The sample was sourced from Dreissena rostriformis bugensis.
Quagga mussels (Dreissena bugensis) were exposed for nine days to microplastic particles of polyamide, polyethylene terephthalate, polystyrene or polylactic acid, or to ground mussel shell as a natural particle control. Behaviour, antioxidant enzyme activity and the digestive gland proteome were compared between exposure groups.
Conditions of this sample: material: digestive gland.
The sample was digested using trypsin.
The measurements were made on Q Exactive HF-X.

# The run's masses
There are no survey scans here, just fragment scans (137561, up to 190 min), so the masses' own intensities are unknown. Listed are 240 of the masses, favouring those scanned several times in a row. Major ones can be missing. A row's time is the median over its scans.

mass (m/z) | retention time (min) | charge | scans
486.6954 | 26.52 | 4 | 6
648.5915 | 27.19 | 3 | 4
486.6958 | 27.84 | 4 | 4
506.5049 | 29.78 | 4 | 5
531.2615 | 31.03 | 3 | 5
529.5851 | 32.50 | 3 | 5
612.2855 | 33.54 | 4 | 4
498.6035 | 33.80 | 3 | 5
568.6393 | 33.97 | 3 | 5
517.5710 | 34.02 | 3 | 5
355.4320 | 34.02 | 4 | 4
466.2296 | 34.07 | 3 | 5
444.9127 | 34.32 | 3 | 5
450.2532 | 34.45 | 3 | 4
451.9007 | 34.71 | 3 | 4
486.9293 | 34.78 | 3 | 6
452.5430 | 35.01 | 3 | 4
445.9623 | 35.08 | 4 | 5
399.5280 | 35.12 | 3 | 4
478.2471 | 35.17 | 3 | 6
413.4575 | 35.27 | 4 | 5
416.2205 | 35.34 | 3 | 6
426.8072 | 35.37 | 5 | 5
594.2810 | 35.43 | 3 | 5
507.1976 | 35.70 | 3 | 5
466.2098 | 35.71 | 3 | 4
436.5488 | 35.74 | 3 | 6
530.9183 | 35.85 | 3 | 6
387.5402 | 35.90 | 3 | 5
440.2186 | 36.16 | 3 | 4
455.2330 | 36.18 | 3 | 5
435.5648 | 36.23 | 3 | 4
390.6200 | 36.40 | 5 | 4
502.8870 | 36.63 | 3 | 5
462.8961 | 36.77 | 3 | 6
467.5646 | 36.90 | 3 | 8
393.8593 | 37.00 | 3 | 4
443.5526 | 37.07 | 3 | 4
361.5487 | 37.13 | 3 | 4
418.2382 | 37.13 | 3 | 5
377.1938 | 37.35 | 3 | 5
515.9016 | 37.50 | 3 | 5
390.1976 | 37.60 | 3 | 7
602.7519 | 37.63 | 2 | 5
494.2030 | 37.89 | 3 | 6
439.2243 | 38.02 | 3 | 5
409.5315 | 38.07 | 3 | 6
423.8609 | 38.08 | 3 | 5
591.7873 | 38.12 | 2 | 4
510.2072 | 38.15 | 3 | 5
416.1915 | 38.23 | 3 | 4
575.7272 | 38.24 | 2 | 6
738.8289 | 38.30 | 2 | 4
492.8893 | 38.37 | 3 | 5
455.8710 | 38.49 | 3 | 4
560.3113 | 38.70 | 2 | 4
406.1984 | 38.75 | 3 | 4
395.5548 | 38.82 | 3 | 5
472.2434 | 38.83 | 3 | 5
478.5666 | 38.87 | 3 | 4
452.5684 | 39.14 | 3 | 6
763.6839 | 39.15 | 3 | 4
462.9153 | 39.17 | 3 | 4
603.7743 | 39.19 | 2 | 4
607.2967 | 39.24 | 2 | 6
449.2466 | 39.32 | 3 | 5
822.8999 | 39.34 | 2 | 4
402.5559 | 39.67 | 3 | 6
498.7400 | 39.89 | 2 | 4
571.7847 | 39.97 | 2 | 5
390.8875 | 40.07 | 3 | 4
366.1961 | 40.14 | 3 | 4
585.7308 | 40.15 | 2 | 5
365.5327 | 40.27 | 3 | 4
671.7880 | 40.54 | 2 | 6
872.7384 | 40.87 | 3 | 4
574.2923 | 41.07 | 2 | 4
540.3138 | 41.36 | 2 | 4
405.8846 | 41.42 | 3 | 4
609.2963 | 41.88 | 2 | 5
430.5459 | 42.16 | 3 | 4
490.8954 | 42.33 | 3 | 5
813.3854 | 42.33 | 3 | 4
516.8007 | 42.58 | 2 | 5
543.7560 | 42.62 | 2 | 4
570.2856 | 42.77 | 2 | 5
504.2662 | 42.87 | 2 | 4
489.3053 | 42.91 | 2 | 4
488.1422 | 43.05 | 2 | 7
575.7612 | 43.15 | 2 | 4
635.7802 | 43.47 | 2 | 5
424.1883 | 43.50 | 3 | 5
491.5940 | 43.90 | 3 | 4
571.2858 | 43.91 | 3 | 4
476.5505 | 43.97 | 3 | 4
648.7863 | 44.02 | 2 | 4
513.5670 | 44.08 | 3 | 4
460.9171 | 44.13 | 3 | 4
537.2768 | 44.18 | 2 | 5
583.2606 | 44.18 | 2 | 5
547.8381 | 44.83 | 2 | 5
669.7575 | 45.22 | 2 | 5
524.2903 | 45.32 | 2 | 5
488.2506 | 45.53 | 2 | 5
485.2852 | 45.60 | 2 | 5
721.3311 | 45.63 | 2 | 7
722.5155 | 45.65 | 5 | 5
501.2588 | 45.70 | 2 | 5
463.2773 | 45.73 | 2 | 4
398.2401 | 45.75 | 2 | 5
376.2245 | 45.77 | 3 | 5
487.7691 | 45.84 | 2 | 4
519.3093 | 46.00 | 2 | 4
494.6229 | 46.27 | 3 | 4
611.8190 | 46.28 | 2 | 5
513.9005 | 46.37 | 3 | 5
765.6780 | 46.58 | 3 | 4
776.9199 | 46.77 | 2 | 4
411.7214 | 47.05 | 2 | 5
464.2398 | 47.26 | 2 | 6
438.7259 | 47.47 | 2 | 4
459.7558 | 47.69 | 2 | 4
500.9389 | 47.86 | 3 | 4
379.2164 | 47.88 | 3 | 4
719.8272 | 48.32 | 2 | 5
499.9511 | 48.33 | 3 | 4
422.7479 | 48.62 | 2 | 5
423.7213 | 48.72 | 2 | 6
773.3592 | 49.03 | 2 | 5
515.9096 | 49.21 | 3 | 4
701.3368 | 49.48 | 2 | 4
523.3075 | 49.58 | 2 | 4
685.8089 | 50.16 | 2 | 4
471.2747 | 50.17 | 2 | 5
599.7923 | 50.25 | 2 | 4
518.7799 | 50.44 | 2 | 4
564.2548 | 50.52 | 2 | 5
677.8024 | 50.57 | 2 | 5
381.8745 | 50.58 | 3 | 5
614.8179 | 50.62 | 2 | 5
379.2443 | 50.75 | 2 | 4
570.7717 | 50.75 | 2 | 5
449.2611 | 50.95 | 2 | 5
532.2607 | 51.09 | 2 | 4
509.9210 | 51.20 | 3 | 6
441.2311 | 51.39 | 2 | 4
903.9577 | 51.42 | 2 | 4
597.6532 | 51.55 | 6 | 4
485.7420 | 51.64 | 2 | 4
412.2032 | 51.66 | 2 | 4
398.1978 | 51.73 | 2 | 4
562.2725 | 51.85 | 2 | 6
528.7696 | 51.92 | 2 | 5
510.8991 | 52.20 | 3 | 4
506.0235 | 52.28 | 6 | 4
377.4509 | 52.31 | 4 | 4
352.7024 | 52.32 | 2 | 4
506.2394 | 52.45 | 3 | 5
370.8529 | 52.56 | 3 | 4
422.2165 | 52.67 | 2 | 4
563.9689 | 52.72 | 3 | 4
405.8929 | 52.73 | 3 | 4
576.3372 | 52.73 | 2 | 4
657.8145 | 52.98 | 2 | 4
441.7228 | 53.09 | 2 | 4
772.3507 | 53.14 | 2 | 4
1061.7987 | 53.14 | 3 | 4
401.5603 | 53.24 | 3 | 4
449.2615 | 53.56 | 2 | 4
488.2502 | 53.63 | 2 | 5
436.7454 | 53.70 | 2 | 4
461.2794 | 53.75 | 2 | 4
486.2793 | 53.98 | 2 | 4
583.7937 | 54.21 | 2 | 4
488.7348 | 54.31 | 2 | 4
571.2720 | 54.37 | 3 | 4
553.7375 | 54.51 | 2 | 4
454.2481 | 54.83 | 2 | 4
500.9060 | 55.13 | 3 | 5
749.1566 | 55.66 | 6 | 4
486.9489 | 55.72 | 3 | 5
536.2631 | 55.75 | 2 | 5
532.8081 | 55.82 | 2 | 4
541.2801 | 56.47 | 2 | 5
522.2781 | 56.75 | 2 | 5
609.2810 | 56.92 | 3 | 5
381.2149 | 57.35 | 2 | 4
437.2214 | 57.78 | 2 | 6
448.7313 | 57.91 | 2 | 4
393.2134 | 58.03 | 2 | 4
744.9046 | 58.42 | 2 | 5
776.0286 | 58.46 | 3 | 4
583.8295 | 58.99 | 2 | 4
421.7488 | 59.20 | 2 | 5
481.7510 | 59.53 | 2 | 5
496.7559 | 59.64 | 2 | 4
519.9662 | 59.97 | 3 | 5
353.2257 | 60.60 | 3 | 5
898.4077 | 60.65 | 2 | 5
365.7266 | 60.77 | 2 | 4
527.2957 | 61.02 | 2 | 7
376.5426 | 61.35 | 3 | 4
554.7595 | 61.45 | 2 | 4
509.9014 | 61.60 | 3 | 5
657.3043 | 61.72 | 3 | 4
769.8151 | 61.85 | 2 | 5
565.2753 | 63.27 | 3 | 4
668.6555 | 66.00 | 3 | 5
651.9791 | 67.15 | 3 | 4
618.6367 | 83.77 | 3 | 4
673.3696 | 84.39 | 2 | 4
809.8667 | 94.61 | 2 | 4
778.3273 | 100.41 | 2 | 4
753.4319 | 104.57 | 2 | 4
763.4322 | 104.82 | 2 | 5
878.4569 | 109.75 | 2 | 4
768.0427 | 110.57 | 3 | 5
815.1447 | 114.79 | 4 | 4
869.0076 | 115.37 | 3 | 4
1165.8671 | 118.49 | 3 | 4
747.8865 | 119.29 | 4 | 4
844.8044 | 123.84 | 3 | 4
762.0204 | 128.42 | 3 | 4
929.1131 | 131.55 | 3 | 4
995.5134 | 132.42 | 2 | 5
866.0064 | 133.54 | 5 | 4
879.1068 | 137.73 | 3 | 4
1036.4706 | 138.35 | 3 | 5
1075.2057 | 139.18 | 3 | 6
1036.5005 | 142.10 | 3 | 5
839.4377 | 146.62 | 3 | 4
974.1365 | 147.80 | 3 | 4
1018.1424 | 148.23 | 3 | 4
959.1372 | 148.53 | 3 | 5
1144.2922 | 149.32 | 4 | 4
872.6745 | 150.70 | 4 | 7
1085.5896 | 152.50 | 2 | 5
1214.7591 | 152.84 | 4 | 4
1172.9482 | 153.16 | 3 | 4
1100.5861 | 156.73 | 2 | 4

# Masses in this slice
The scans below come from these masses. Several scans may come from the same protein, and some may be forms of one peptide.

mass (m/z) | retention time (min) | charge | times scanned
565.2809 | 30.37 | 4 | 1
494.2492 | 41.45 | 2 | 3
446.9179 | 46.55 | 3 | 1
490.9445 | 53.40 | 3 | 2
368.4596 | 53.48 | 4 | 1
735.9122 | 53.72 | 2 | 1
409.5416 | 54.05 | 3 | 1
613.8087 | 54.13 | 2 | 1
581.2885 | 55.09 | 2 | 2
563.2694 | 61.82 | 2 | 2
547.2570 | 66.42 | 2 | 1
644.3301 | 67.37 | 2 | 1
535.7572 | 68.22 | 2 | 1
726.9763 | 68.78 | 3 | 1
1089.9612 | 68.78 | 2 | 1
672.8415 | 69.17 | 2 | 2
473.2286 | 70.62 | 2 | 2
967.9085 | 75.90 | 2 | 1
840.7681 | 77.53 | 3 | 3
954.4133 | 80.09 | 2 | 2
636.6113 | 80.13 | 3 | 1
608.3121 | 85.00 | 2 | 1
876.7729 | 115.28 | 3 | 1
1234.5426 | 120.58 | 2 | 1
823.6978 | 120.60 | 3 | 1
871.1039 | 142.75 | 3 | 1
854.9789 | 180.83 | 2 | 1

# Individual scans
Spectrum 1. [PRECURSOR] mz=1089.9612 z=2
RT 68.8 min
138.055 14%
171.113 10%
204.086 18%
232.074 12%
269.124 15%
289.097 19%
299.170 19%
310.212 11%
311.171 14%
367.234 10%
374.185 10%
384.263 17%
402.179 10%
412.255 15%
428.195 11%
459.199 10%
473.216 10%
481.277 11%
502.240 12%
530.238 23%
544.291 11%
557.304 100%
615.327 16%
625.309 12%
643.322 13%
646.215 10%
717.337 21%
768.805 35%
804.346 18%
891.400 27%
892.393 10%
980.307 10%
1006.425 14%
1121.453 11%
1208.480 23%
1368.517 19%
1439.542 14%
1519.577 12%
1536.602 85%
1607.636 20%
Best match: GLLGAC[Carbamidomethyl]APAC[Carbamidomethyl]SDDSSC[Carbamidomethyl]PGQQK
Confidence: very strong
Fragment assignments:
557.304	y5
717.337	y6
891.400	y8
1006.425	y9
1121.453	y10
1208.480	y11
1368.517	y12
1439.542	y13
1536.602	y14
768.805	y14++
1607.636	y15
171.113	b2
412.255	b5
643.322	b7
1519.577	y14-NH3
625.309	b7-H2O
384.263	a5
615.327	a7
232.074	internal-AC[Carbamidomethyl]
289.097	internal-GAC[Carbamidomethyl]
402.179	internal-LGAC[Carbamidomethyl]
646.215	internal-PAC[Carbamidomethyl]SDD

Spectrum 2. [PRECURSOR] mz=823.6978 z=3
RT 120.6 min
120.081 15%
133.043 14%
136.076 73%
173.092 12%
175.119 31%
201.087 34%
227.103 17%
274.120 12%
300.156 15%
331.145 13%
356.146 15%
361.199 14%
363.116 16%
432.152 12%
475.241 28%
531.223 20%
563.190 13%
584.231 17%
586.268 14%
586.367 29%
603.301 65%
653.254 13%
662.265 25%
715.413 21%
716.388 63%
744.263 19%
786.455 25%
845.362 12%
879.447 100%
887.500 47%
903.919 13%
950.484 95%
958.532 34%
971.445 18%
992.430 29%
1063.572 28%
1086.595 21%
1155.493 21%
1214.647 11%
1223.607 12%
Best match: AEVC[Carbamidomethyl]AMPEEGGNC[Carbamidomethyl]LAYIQNWR via the M+1 peak
Confidence: very strong
Fragment assignments:
175.119	y1
361.199	y2
475.241	y3
603.301	y4
716.388	y5
879.447	y6
950.484	y7
1063.572	y8
1223.607	y9
903.919	y15++
201.087	b2
300.156	b3
531.223	b5
662.265	b6
586.268	y4-NH3
173.092	a2
227.103	internal-PE
274.120	internal-C[Carbamidomethyl]L
331.145	internal-VC[Carbamidomethyl]A
356.146	internal-PEE
363.116	internal-C[Carbamidomethyl]AM
584.231	internal-PEEGGN
133.043	imm C(cam)
136.076	imm Y

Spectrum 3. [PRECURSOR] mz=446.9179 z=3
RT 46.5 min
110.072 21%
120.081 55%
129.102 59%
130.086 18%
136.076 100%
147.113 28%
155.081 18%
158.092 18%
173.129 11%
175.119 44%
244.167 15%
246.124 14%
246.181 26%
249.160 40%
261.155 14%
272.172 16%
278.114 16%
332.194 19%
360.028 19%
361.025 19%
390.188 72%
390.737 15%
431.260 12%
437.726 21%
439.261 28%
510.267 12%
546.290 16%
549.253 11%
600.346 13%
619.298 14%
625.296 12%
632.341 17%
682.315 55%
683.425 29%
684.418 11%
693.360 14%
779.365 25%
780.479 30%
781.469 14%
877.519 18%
Best match: LYNAPPPPKDVK
Confidence: moderate
Fragment assignments:
147.113	y1
246.181	y2
390.737	y7++
877.519	y8
439.261	y8++
129.102	y1-H2O
130.086	y1-NH3
249.160	a2
632.341	internal-PPPPKD
136.076	imm Y

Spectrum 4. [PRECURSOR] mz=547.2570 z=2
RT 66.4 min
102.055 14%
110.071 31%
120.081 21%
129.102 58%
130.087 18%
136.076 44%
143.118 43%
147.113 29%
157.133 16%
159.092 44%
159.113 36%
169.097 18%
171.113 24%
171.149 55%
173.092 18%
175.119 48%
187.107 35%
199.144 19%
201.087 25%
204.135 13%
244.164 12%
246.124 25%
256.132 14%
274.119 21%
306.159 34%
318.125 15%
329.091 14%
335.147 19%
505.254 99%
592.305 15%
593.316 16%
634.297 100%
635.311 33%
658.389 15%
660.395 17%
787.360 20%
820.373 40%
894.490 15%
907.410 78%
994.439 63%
Best match: VSSWEGIC[Carbamidomethyl]R
Confidence: very strong
Fragment assignments:
175.119	y1
335.147	y2
505.254	y4
634.297	y5
820.373	y6
907.410	y7
994.439	y8
187.107	b2
318.125	y2-NH3
169.097	b2-H2O
256.132	b3-H2O
159.113	a2
143.118	internal-GI-CO
171.113	internal-GI
246.124	internal-SW-CO
274.119	internal-SW
102.055	imm E
159.092	imm W

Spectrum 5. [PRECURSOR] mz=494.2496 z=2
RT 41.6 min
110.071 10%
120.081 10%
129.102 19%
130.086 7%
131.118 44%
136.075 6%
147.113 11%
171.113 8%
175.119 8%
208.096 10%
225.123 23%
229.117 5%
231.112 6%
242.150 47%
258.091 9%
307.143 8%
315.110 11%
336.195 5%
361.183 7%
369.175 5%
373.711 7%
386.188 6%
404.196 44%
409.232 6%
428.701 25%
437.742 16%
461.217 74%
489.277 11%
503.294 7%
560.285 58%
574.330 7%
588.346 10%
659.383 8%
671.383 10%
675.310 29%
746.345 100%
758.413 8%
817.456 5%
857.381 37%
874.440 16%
Best match: LQADVGPC[Carbamidomethyl]K
Confidence: very strong
Fragment assignments:
147.113	y1
307.143	y2
404.196	y3
461.217	y4
231.112	y4++
560.285	y5
675.310	y6
746.345	y7
242.150	b2
129.102	y1-H2O
130.086	y1-NH3
386.188	y3-H2O
857.381	y8-NH3
428.701	y8-H2O++
225.123	b2-NH3
258.091	internal-PC[Carbamidomethyl]
315.110	internal-GPC[Carbamidomethyl]
369.175	internal-DVGP

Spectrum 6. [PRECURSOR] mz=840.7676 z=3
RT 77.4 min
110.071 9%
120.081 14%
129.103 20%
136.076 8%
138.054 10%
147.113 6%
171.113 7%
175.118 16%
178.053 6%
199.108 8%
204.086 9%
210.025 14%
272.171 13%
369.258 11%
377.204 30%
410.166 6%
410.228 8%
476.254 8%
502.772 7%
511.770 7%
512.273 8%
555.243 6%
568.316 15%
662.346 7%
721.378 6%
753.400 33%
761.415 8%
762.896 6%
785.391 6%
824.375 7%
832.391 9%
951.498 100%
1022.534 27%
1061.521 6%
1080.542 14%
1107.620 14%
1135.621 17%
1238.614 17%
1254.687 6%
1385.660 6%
Best match: no confident match

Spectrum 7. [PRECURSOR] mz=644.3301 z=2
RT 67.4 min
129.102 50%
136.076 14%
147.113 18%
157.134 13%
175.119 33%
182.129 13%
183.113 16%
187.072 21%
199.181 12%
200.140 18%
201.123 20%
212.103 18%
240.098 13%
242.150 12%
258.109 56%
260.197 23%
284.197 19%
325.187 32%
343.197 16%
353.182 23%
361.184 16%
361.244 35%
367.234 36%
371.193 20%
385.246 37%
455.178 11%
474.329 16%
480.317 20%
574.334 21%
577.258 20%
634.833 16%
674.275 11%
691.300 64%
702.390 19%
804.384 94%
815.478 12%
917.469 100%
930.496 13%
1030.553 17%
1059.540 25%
Best match: EGAILLNSEGER
Confidence: very strong
Fragment assignments:
175.119	y1
361.184	y3
577.258	y5
691.300	y6
804.384	y7
917.469	y8
1030.553	y9
187.072	b2
258.109	b3
371.193	b4
674.275	y6-NH3
240.098	b3-H2O
353.182	b4-H2O
343.197	a4
242.150	internal-GAI

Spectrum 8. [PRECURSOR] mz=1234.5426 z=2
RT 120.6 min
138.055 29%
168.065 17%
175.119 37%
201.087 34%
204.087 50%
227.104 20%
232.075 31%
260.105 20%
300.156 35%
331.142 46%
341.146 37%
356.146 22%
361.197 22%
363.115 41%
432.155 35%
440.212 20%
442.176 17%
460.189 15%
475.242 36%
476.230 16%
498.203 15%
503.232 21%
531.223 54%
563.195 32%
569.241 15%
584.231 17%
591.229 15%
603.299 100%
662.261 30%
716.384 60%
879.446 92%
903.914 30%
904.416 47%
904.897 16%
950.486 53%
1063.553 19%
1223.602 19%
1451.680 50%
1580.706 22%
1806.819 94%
Best match: AEVC[Carbamidomethyl]AMPEEGGNC[Carbamidomethyl]LAYIQNWR
Confidence: very strong
Fragment assignments:
175.119	y1
361.197	y2
475.242	y3
603.299	y4
716.384	y5
879.446	y6
950.486	y7
1063.553	y8
1223.602	y9
1451.680	y12
1580.706	y13
1806.819	y15
903.914	y15++
201.087	b2
300.156	b3
460.189	b4
531.223	b5
662.261	b6
442.176	b4-H2O
227.104	internal-PE
232.075	internal-C[Carbamidomethyl]A
260.105	internal-VC[Carbamidomethyl]
331.142	internal-VC[Carbamidomethyl]A
356.146	internal-PEE
363.115	internal-C[Carbamidomethyl]AM
584.231	internal-PEEGGN
904.416	y15++ M+1

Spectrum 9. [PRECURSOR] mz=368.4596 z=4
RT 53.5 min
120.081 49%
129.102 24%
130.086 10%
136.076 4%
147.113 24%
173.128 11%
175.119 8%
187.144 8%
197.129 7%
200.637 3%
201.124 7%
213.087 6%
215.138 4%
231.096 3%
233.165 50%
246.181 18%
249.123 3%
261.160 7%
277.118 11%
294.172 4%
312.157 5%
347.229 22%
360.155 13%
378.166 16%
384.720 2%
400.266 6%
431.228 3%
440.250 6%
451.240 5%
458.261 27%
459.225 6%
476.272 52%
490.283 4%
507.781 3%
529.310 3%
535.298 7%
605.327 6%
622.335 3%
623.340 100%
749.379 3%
Best match: ELLTLDEKEPKR
Confidence: strong
Fragment assignments:
175.119	y1
400.266	y3
200.637	y3++
529.310	y4
451.240	y7++
507.781	y8++
384.720	y6-H2O++
215.138	a2

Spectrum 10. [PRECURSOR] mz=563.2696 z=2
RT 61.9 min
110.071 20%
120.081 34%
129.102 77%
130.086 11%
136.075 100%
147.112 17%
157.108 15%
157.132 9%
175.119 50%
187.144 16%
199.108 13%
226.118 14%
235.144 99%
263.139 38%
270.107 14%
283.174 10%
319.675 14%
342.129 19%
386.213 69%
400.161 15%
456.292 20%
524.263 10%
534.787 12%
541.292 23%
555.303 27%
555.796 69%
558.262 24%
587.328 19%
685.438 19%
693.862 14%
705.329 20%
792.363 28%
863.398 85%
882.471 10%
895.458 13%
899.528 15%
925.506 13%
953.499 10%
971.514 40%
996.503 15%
Best match: YVASFGDGPGR
Confidence: very strong
Fragment assignments:
175.119	y1
386.213	y4
558.262	y6
705.329	y7
792.363	y8
863.398	y9
263.139	b2
157.108	y1-H2O
235.144	a2
270.107	internal-DGP
120.081	imm F
136.075	imm Y

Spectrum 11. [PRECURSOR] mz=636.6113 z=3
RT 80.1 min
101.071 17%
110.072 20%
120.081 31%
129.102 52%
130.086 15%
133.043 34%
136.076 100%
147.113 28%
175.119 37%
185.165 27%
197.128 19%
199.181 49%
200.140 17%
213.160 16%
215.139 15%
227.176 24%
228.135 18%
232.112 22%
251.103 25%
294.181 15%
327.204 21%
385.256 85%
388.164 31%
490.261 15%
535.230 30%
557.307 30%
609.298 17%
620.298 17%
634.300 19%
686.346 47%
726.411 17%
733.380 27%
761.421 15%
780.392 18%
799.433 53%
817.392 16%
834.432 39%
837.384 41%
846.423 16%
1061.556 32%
Best match: C[Carbamidomethyl]VQFVYGGC[Carbamidomethyl]GGNSNNFK
Confidence: strong
Fragment assignments:
147.113	y1
294.181	y2
609.298	y5
837.384	y8
388.164	b3
535.230	b4
634.300	b5
129.102	y1-H2O
130.086	y1-NH3
133.043	a1
232.112	a2
101.071	imm Q
120.081	imm F
136.076	imm Y

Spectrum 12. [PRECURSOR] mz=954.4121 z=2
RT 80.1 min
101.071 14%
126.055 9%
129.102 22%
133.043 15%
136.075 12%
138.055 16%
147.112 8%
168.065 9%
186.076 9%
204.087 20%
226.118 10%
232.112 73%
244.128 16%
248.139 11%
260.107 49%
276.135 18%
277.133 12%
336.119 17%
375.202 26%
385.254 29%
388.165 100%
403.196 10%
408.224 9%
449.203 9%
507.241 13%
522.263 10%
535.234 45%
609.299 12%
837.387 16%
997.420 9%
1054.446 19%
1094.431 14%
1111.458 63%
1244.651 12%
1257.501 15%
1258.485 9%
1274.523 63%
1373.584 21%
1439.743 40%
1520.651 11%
Same neutral mass as scan 11, in a different charge state and at about the same time. Shared peaks include that scan's b3, b4, y1, y5 and y8.
Best match: C[Carbamidomethyl]VQFVYGGC[Carbamidomethyl]GGNSNNFK
Confidence: very strong
Fragment assignments:
147.112	y1
408.224	y3
522.263	y4
609.299	y5
837.387	y8
997.420	y9
1054.446	y10
1111.458	y11
1274.523	y12
1373.584	y13
1520.651	y14
260.107	b2
388.165	b3
535.234	b4
129.102	y1-H2O
1094.431	y11-NH3
1257.501	y12-NH3
133.043	a1
232.112	a2
507.241	a4
248.139	internal-QF-CO
276.135	internal-QF
375.202	internal-VQF
101.071	imm Q
136.075	imm Y

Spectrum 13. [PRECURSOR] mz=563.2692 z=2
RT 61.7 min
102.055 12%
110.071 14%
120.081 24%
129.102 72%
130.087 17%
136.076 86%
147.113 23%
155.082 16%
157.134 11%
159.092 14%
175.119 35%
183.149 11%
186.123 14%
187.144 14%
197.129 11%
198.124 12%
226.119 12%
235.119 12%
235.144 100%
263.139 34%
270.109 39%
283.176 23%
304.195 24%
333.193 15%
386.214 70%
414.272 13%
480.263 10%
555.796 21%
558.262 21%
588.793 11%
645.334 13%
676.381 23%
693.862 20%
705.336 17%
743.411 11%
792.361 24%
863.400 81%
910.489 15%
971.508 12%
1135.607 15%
The same precursor as scan 10 and at about the same time. Recurring here: scan 10's b2, y1, y4, y6, y7, y8 and y9.
Best match: YVASFGDGPGR
Confidence: very strong
Fragment assignments:
175.119	y1
386.214	y4
558.262	y6
705.336	y7
792.361	y8
863.400	y9
263.139	b2
235.144	a2
155.082	internal-GP
270.109	internal-DGP
120.081	imm F
136.076	imm Y

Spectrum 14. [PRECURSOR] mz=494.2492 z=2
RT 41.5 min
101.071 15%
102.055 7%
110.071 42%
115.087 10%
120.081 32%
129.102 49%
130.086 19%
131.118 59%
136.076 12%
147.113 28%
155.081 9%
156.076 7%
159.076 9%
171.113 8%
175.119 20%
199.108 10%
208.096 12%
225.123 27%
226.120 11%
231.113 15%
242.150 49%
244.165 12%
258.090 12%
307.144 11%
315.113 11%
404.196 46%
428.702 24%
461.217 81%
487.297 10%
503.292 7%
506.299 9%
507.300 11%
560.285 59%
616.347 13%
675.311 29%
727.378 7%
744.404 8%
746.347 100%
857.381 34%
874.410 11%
Same precursor as scan 5 and at about the same time. Shared peaks include scan 5's y1, y2, y3, y4, y4++, y5, y6 and y7.
Best match: LQADVGPC[Carbamidomethyl]K
Confidence: very strong
Fragment assignments:
147.113	y1
307.144	y2
404.196	y3
461.217	y4
231.113	y4++
560.285	y5
675.311	y6
746.347	y7
874.410	y8
242.150	b2
129.102	y1-H2O
130.086	y1-NH3
857.381	y8-NH3
428.702	y8-H2O++
225.123	b2-NH3
155.081	internal-GP
258.090	internal-PC[Carbamidomethyl]
315.113	internal-GPC[Carbamidomethyl]
101.071	imm Q

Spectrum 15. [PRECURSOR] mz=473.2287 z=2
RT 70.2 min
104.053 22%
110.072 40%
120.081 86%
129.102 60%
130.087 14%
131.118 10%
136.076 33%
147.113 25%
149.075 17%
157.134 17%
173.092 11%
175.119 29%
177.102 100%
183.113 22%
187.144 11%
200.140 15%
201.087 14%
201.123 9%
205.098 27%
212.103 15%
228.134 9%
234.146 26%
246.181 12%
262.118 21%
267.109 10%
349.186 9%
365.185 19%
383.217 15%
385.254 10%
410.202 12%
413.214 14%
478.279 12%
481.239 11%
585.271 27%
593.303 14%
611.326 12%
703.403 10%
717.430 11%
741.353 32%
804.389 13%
Best match: GFGVGYMSK
Confidence: very strong
Fragment assignments:
147.113	y1
234.146	y2
365.185	y3
585.271	y5
741.353	y7
205.098	b2
262.118	b3
129.102	y1-H2O
130.087	y1-NH3
177.102	a2
104.053	imm M
120.081	imm F
136.076	imm Y

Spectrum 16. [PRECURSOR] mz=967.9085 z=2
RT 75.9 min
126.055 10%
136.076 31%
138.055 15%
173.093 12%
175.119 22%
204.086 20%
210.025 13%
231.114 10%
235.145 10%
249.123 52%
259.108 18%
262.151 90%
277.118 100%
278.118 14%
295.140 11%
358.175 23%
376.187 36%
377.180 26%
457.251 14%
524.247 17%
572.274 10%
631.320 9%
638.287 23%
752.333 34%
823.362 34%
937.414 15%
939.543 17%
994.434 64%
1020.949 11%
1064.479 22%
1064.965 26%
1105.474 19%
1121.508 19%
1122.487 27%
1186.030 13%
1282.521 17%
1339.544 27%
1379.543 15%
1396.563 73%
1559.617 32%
Best match: Q[Deamidated]FVYGGC[Carbamidomethyl]QGNANNFDSR
Confidence: strong
Fragment assignments:
175.119	y1
262.151	y2
377.180	y3
524.247	y4
638.287	y5
752.333	y6
823.362	y7
937.414	y8
994.434	y9
1122.487	y10
1282.521	y11
1339.544	y12
1396.563	y13
1559.617	y14
277.118	b2
376.187	b3
1105.474	y10-NH3
1379.543	y13-NH3
259.108	b2-H2O
358.175	b3-H2O
249.123	a2
136.076	imm Y

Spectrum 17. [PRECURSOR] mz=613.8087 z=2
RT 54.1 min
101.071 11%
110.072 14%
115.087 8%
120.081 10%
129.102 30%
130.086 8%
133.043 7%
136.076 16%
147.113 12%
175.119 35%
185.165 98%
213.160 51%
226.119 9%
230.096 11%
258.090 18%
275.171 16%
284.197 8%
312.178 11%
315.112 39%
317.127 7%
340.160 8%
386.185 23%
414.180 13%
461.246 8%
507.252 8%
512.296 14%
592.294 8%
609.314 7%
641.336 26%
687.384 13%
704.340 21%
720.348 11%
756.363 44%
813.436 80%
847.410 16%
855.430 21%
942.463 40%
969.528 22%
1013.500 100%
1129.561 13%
Best match: PC[Carbamidomethyl]GVPQIYHR
Confidence: very strong
Fragment assignments:
175.119	y1
312.178	y2
813.436	y6
969.528	y8
1129.561	y9
258.090	b2
315.112	b3
414.180	b4
230.096	a2
386.185	a4
317.127	internal-C[Carbamidomethyl]GV
101.071	imm Q
110.072	imm H
133.043	imm C(cam)
136.076	imm Y

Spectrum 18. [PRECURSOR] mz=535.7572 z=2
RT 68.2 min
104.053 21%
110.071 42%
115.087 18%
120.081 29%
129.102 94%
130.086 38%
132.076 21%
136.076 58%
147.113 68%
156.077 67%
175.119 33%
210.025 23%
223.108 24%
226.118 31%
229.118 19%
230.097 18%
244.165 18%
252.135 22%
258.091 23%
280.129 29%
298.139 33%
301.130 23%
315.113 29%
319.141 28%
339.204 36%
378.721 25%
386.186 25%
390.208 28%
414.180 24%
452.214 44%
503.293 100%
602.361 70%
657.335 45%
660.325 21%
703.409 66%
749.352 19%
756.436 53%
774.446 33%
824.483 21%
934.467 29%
Against scan 17, the neutral mass is about 156.10 Da lighter. The peaks in common include that scan's b2, b3 and b4. Moved by the same mass: scan 17's y2 to 156.077 (y1 here), y6 to 657.335 (y5 here).
Best match: PC[Carbamidomethyl]GVPQIYH
Confidence: very strong
Fragment assignments:
156.077	y1
319.141	y2
657.335	y5
258.091	b2
315.113	b3
414.180	b4
301.130	y2-H2O
230.097	a2
386.186	a4
339.204	internal-PQI
110.071	imm H
136.076	imm Y

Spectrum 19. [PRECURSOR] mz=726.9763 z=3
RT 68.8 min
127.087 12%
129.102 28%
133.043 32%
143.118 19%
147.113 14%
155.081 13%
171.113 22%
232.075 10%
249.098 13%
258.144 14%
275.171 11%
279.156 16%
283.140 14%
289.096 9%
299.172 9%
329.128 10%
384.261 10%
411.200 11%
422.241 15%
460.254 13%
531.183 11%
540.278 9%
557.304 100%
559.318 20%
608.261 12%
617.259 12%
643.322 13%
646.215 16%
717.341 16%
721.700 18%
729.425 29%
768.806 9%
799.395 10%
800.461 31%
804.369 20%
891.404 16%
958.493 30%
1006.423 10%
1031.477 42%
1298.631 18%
Same neutral mass as scan 1, in a different charge state and at about the same time. Shared peaks include scan 1's b2, b7, y5, y6, y8, y9 and y14++.
Best match: GLLGAC[Carbamidomethyl]APAC[Carbamidomethyl]SDDSSC[Carbamidomethyl]PGQQK
Confidence: very strong
Fragment assignments:
147.113	y1
275.171	y2
460.254	y4
557.304	y5
279.156	y5++
717.341	y6
804.369	y7
891.404	y8
1006.423	y9
768.806	y14++
171.113	b2
643.322	b7
129.102	y1-H2O
258.144	y2-NH3
540.278	y5-NH3
143.118	a2
127.087	internal-PG-CO
155.081	internal-PG
232.075	internal-AC[Carbamidomethyl]
283.140	internal-PGQ
289.096	internal-GAC[Carbamidomethyl]
329.128	internal-C[Carbamidomethyl]AP
411.200	internal-PGQQ
531.183	internal-PAC[Carbamidomethyl]SD
646.215	internal-PAC[Carbamidomethyl]SDD
133.043	imm C(cam)

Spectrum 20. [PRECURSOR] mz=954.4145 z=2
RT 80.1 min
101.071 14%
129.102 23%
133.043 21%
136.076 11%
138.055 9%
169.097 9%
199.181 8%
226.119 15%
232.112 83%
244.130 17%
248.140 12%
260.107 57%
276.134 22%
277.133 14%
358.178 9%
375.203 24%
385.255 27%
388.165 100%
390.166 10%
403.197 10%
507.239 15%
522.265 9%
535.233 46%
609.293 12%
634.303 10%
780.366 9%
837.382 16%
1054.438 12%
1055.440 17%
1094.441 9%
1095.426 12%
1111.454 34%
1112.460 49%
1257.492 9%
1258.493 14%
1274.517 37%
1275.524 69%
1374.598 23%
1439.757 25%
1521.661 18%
The same neutral mass as scan 11, at another charge and at about the same time. Shared peaks include that scan's b3, b4, b5, y5 and y8.
Best match: C[Carbamidomethyl]VQFVYGGC[Carbamidomethyl]GGNSNNFK
Confidence: very strong
Fragment assignments:
522.265	y4
609.293	y5
780.366	y7
837.382	y8
1054.438	y10
1111.454	y11
1274.517	y12
260.107	b2
388.165	b3
535.233	b4
634.303	b5
129.102	y1-H2O
1094.441	y11-NH3
1257.492	y12-NH3
133.043	a1
232.112	a2
507.239	a4
248.140	internal-QF-CO
276.134	internal-QF
375.203	internal-VQF
101.071	imm Q
136.076	imm Y

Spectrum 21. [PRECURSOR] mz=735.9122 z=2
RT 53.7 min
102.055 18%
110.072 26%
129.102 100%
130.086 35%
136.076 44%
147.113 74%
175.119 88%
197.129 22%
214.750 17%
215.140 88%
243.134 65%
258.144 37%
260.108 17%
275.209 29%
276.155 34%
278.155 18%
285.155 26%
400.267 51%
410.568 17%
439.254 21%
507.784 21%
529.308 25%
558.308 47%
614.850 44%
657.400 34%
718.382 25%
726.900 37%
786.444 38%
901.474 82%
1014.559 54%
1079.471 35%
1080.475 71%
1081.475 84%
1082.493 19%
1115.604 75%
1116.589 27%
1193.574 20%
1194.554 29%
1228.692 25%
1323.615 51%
Same neutral mass as scan 9, at another charge and at about the same time. Recurring here: that scan's y1, y3, y4 and y8++.
Best match: ELLTLDEKEPKR
Confidence: very strong
Fragment assignments:
175.119	y1
400.267	y3
529.308	y4
657.400	y5
786.444	y6
901.474	y7
1014.559	y8
507.784	y8++
1115.604	y9
558.308	y9++
1228.692	y10
614.850	y10++
243.134	b2
439.254	b4-H2O
102.055	a1
215.140	a2
726.900	precursor-H2O++
258.144	internal-EK

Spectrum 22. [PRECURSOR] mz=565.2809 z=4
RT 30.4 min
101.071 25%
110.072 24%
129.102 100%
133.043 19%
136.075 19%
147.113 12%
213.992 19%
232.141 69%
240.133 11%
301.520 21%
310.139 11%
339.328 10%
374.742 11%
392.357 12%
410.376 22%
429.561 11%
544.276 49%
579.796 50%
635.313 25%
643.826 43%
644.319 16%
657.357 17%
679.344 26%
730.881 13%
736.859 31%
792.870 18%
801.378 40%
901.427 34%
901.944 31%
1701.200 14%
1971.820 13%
Best match: no reliable match

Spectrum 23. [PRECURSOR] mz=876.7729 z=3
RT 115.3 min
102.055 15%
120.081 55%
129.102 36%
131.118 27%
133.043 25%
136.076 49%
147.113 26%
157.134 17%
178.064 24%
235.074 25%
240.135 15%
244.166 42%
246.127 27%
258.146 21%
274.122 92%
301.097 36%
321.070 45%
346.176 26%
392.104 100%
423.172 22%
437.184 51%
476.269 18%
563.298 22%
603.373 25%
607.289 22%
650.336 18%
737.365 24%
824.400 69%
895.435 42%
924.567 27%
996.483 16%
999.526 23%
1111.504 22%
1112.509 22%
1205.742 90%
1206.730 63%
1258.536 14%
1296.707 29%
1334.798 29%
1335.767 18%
Best match: C[Carbamidomethyl]C[Carbamidomethyl]ALGC[Carbamidomethyl]SVLC[Carbamidomethyl]IEPAISVRPIQPK
Confidence: strong
Fragment assignments:
147.113	y1
244.166	y2
924.567	y8
1205.742	y11
603.373	y11++
321.070	b2
392.104	b3
129.102	y1-H2O
133.043	a1
102.055	imm E

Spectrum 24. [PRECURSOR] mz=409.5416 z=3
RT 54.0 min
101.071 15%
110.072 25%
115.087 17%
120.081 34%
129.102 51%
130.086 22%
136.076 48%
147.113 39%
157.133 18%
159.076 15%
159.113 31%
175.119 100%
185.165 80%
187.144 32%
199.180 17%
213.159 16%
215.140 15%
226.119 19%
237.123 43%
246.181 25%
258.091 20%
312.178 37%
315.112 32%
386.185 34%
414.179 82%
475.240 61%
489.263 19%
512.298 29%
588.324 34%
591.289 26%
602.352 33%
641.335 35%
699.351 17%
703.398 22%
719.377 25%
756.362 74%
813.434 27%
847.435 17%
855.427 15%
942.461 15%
The same neutral mass as scan 17, at another charge and at about the same time. Recurring here: scan 17's b2, b3, b4, y1, y2 and y6.
Best match: PC[Carbamidomethyl]GVPQIYHR
Confidence: very strong
Fragment assignments:
175.119	y1
312.178	y2
475.240	y3
588.324	y4
813.434	y6
258.091	b2
315.112	b3
414.179	b4
699.351	y5-NH3
386.185	a4
101.071	imm Q
110.072	imm H
136.076	imm Y

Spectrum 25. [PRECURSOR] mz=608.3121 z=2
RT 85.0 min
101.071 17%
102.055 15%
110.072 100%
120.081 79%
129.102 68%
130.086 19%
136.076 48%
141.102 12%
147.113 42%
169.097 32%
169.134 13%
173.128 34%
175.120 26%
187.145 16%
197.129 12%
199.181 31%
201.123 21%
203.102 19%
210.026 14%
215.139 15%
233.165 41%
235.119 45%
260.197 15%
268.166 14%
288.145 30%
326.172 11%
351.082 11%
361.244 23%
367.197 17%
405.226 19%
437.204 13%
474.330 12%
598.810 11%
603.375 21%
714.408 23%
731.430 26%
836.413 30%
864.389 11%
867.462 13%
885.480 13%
Best match: no peptide assigned

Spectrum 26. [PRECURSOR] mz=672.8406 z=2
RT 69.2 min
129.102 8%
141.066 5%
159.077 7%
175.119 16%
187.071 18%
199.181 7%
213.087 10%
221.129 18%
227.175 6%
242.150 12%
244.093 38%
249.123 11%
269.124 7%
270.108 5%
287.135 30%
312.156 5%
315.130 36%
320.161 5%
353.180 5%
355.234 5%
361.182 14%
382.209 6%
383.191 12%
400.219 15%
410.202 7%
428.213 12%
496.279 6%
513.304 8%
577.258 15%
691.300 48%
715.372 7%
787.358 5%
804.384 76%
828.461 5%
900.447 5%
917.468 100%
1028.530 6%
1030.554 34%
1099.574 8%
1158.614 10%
Relative to scan 7, this peptide measures about 57.02 Da heavier. Recurring here: scan 7's y1, y3, y5, y6, y7, y8 and y9. Moved by the same mass: that scan's b2 to 244.093 (b3 here), b3 to 315.130 (b4 here), b4 to 428.213 (b5 here).
Best match: GEGAILLNSEGER
Confidence: very strong
Fragment assignments:
175.119	y1
361.182	y3
577.258	y5
691.300	y6
804.384	y7
917.468	y8
1030.554	y9
1158.614	y11
187.071	b2
244.093	b3
315.130	b4
428.213	b5
287.135	y2-NH3
787.358	y7-NH3
900.447	y8-NH3
410.202	b5-H2O
159.077	a2
400.219	a5
199.181	internal-IL-CO
227.175	internal-IL
242.150	internal-GAI
355.234	internal-GAIL

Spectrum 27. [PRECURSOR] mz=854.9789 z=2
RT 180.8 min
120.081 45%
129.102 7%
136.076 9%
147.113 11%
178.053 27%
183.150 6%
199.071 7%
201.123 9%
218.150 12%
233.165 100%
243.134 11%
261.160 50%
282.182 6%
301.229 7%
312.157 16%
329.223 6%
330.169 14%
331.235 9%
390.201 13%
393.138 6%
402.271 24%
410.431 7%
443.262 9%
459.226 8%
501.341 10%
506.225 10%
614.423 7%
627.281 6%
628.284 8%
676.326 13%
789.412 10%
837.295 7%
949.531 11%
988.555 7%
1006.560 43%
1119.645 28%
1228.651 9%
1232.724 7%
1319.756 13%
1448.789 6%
Best match: FIESLLGGYDIVALAK
Confidence: very strong
Fragment assignments:
147.113	y1
218.150	y2
331.235	y3
402.271	y4
501.341	y5
614.423	y6
949.531	y9
1006.560	y10
1119.645	y11
1232.724	y12
1319.756	y13
1448.789	y14
261.160	b2
390.201	b3
129.102	y1-H2O
201.123	y2-NH3
988.555	y10-H2O
459.226	b4-H2O
233.165	a2
243.134	internal-IE
312.157	internal-IES-H2O
330.169	internal-IES
393.138	internal-GGYD
120.081	imm F
136.076	imm Y

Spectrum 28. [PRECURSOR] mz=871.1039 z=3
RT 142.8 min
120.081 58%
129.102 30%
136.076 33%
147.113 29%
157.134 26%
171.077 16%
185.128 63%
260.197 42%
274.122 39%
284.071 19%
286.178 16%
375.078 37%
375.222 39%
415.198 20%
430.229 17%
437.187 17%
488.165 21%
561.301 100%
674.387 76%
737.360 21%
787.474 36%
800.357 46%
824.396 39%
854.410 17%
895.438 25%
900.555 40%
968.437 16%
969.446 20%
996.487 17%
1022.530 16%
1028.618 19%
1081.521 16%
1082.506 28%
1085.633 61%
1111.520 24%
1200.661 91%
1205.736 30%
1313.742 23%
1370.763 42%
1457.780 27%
Best match: C[Pyro-carbamidomethyl]C[Carbamidomethyl]ALGC[Carbamidomethyl]SVLC[Carbamidomethyl]IEPAISVRPIQPK
Confidence: weak
Fragment assignments:
147.113	y1
1205.736	y11
375.078	b3
488.165	b4
129.102	y1-H2O
1111.520	b20-H2O++

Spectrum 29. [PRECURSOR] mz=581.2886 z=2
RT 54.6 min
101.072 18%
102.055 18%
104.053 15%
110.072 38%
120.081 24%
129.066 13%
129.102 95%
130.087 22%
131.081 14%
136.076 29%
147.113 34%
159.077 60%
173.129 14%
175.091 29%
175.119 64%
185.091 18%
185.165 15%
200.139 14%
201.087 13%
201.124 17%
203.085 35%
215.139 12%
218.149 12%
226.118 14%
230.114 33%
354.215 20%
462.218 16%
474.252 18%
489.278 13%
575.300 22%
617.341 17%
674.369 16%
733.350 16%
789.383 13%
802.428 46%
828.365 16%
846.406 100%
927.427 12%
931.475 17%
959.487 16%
Best match: MAIGGDQGGSIR
Confidence: very strong
Fragment assignments:
175.119	y1
489.278	y5
617.341	y6
789.383	y8
846.406	y9
959.487	y10
203.085	b2
175.091	a2
101.072	imm Q
104.053	imm M

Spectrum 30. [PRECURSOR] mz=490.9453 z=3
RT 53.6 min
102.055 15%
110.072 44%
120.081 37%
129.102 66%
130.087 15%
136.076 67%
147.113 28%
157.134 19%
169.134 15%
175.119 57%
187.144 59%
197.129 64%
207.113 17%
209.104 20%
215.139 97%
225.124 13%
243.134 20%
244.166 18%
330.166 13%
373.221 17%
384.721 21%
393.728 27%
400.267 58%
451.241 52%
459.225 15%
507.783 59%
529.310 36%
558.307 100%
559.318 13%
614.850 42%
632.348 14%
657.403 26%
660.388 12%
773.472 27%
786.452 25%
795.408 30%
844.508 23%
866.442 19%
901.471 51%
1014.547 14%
Same neutral mass as scan 21, in a different charge state and at about the same time. Shared peaks include that scan's y3, y4, y5, y6, y7, y8++, y9++ and y10++.
Best match: ELLTLDEKEPKR
Confidence: very strong
Fragment assignments:
175.119	y1
400.267	y3
529.310	y4
657.403	y5
786.452	y6
393.728	y6++
901.471	y7
451.241	y7++
507.783	y8++
558.307	y9++
614.850	y10++
243.134	b2
384.721	y6-H2O++
225.124	b2-H2O
102.055	a1
215.139	a2
330.166	internal-TLD

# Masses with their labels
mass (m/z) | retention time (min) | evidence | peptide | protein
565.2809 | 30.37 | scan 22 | unlabelled | -
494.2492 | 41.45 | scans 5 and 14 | LQADVGPC[Carbamidomethyl]K | Papilin (A0A9D4NAD3)
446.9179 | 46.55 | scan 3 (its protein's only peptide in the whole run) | LYNAPPPPKDVK (uncertain) | EF-hand domain-containing protein (A0A9D3YGN5), if the peptide is right (rests on one peptide)
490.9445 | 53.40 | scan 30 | ELLTLDEKEPKR | Small ribosomal subunit protein uS4 (A0A9D4M6J5)
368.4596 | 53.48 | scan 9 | ELLTLDEKEPKR | Small ribosomal subunit protein uS4 (A0A9D4M6J5)
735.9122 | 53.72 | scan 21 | ELLTLDEKEPKR | Small ribosomal subunit protein uS4 (A0A9D4M6J5)
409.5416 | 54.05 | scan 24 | PC[Carbamidomethyl]GVPQIYHR | Small ribosomal subunit protein uS4 (A0A9D4M6J5)
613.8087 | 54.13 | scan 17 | PC[Carbamidomethyl]GVPQIYHR | Small ribosomal subunit protein uS4 (A0A9D4M6J5)
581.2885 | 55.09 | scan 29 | MAIGGDQGGSIR | Amidase domain-containing protein (A0A9D4S0W2)
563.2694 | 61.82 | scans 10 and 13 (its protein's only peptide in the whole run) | YVASFGDGPGR | Uncharacterized protein (A0A9D4HN85) (rests on one peptide)
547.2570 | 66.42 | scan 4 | VSSWEGIC[Carbamidomethyl]R | Papilin (A0A9D4NAD3)
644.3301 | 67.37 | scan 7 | EGAILLNSEGER | FAD-dependent oxidoreductase 2 FAD-binding domain-containing protein (A0A9D4NM23)
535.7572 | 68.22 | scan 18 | PC[Carbamidomethyl]GVPQIYH | Small ribosomal subunit protein uS4 (A0A9D4M6J5)
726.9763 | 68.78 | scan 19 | GLLGAC[Carbamidomethyl]APAC[Carbamidomethyl]SDDSSC[Carbamidomethyl]PGQQK | Papilin (A0A9D4NAD3)
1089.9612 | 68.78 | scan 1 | GLLGAC[Carbamidomethyl]APAC[Carbamidomethyl]SDDSSC[Carbamidomethyl]PGQQK | Papilin (A0A9D4NAD3)
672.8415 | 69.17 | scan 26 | GEGAILLNSEGER | FAD-dependent oxidoreductase 2 FAD-binding domain-containing protein (A0A9D4NM23)
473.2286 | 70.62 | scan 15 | GFGVGYMSK | Amidase domain-containing protein (A0A9D4S0W2)
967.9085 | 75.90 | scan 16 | Q[Deamidated]FVYGGC[Carbamidomethyl]QGNANNFDSR | Papilin (A0A9D4NAD3)
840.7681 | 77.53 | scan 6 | unlabelled | -
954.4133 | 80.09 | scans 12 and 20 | C[Carbamidomethyl]VQFVYGGC[Carbamidomethyl]GGNSNNFK | Papilin (A0A9D4NAD3)
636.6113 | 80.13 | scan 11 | C[Carbamidomethyl]VQFVYGGC[Carbamidomethyl]GGNSNNFK | Papilin (A0A9D4NAD3)
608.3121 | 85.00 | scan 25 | unlabelled | -
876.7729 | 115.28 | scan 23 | C[Carbamidomethyl]C[Carbamidomethyl]ALGC[Carbamidomethyl]SVLC[Carbamidomethyl]IEPAISVRPIQPK | Papilin (A0A9D4NAD3)
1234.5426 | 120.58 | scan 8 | AEVC[Carbamidomethyl]AMPEEGGNC[Carbamidomethyl]LAYIQNWR | Papilin (A0A9D4NAD3)
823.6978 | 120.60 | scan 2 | AEVC[Carbamidomethyl]AMPEEGGNC[Carbamidomethyl]LAYIQNWR via the M+1 peak | Papilin (A0A9D4NAD3)
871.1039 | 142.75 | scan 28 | C[Pyro-carbamidomethyl]C[Carbamidomethyl]ALGC[Carbamidomethyl]SVLC[Carbamidomethyl]IEPAISVRPIQPK (only a guess) | Papilin (A0A9D4NAD3), if the peptide is right
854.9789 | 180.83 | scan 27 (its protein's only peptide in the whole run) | FIESLLGGYDIVALAK | Uncharacterized protein (A0A9D4RJX1) (rests on one peptide)

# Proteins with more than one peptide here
- Scans 1, 2, 4, 5, 8, 11, 12, 14, 16, 19, 20 and 23: 7 peptides of Papilin (DPMN_016823, A0A9D4NAD3, Dreissena polymorpha). These scans cover residues 59-79, 87-103, 186-203, 367-383, 434-456 and 470-490 of its 508 residues. Scan 28 may belong here too.
- Scans 7 and 26: 2 peptides of FAD-dependent oxidoreductase 2 FAD-binding domain-containing protein (DPMN_021448, A0A9D4NM23, Dreissena polymorpha). These scans cover residues 55-67 of its 97 residues.
- Scans 9, 17, 18, 21, 24 and 30: 3 peptides of Small ribosomal subunit protein uS4 (DPMN_034282, A0A9D4M6J5, Dreissena polymorpha). These scans cover residues 2-11 and 59-70 of its 104 residues.
- Scans 15 and 29: 2 peptides of Amidase domain-containing protein (DPMN_010355, A0A9D4S0W2, Dreissena polymorpha). These scans cover residues 201-212 and 357-365 of its 516 residues.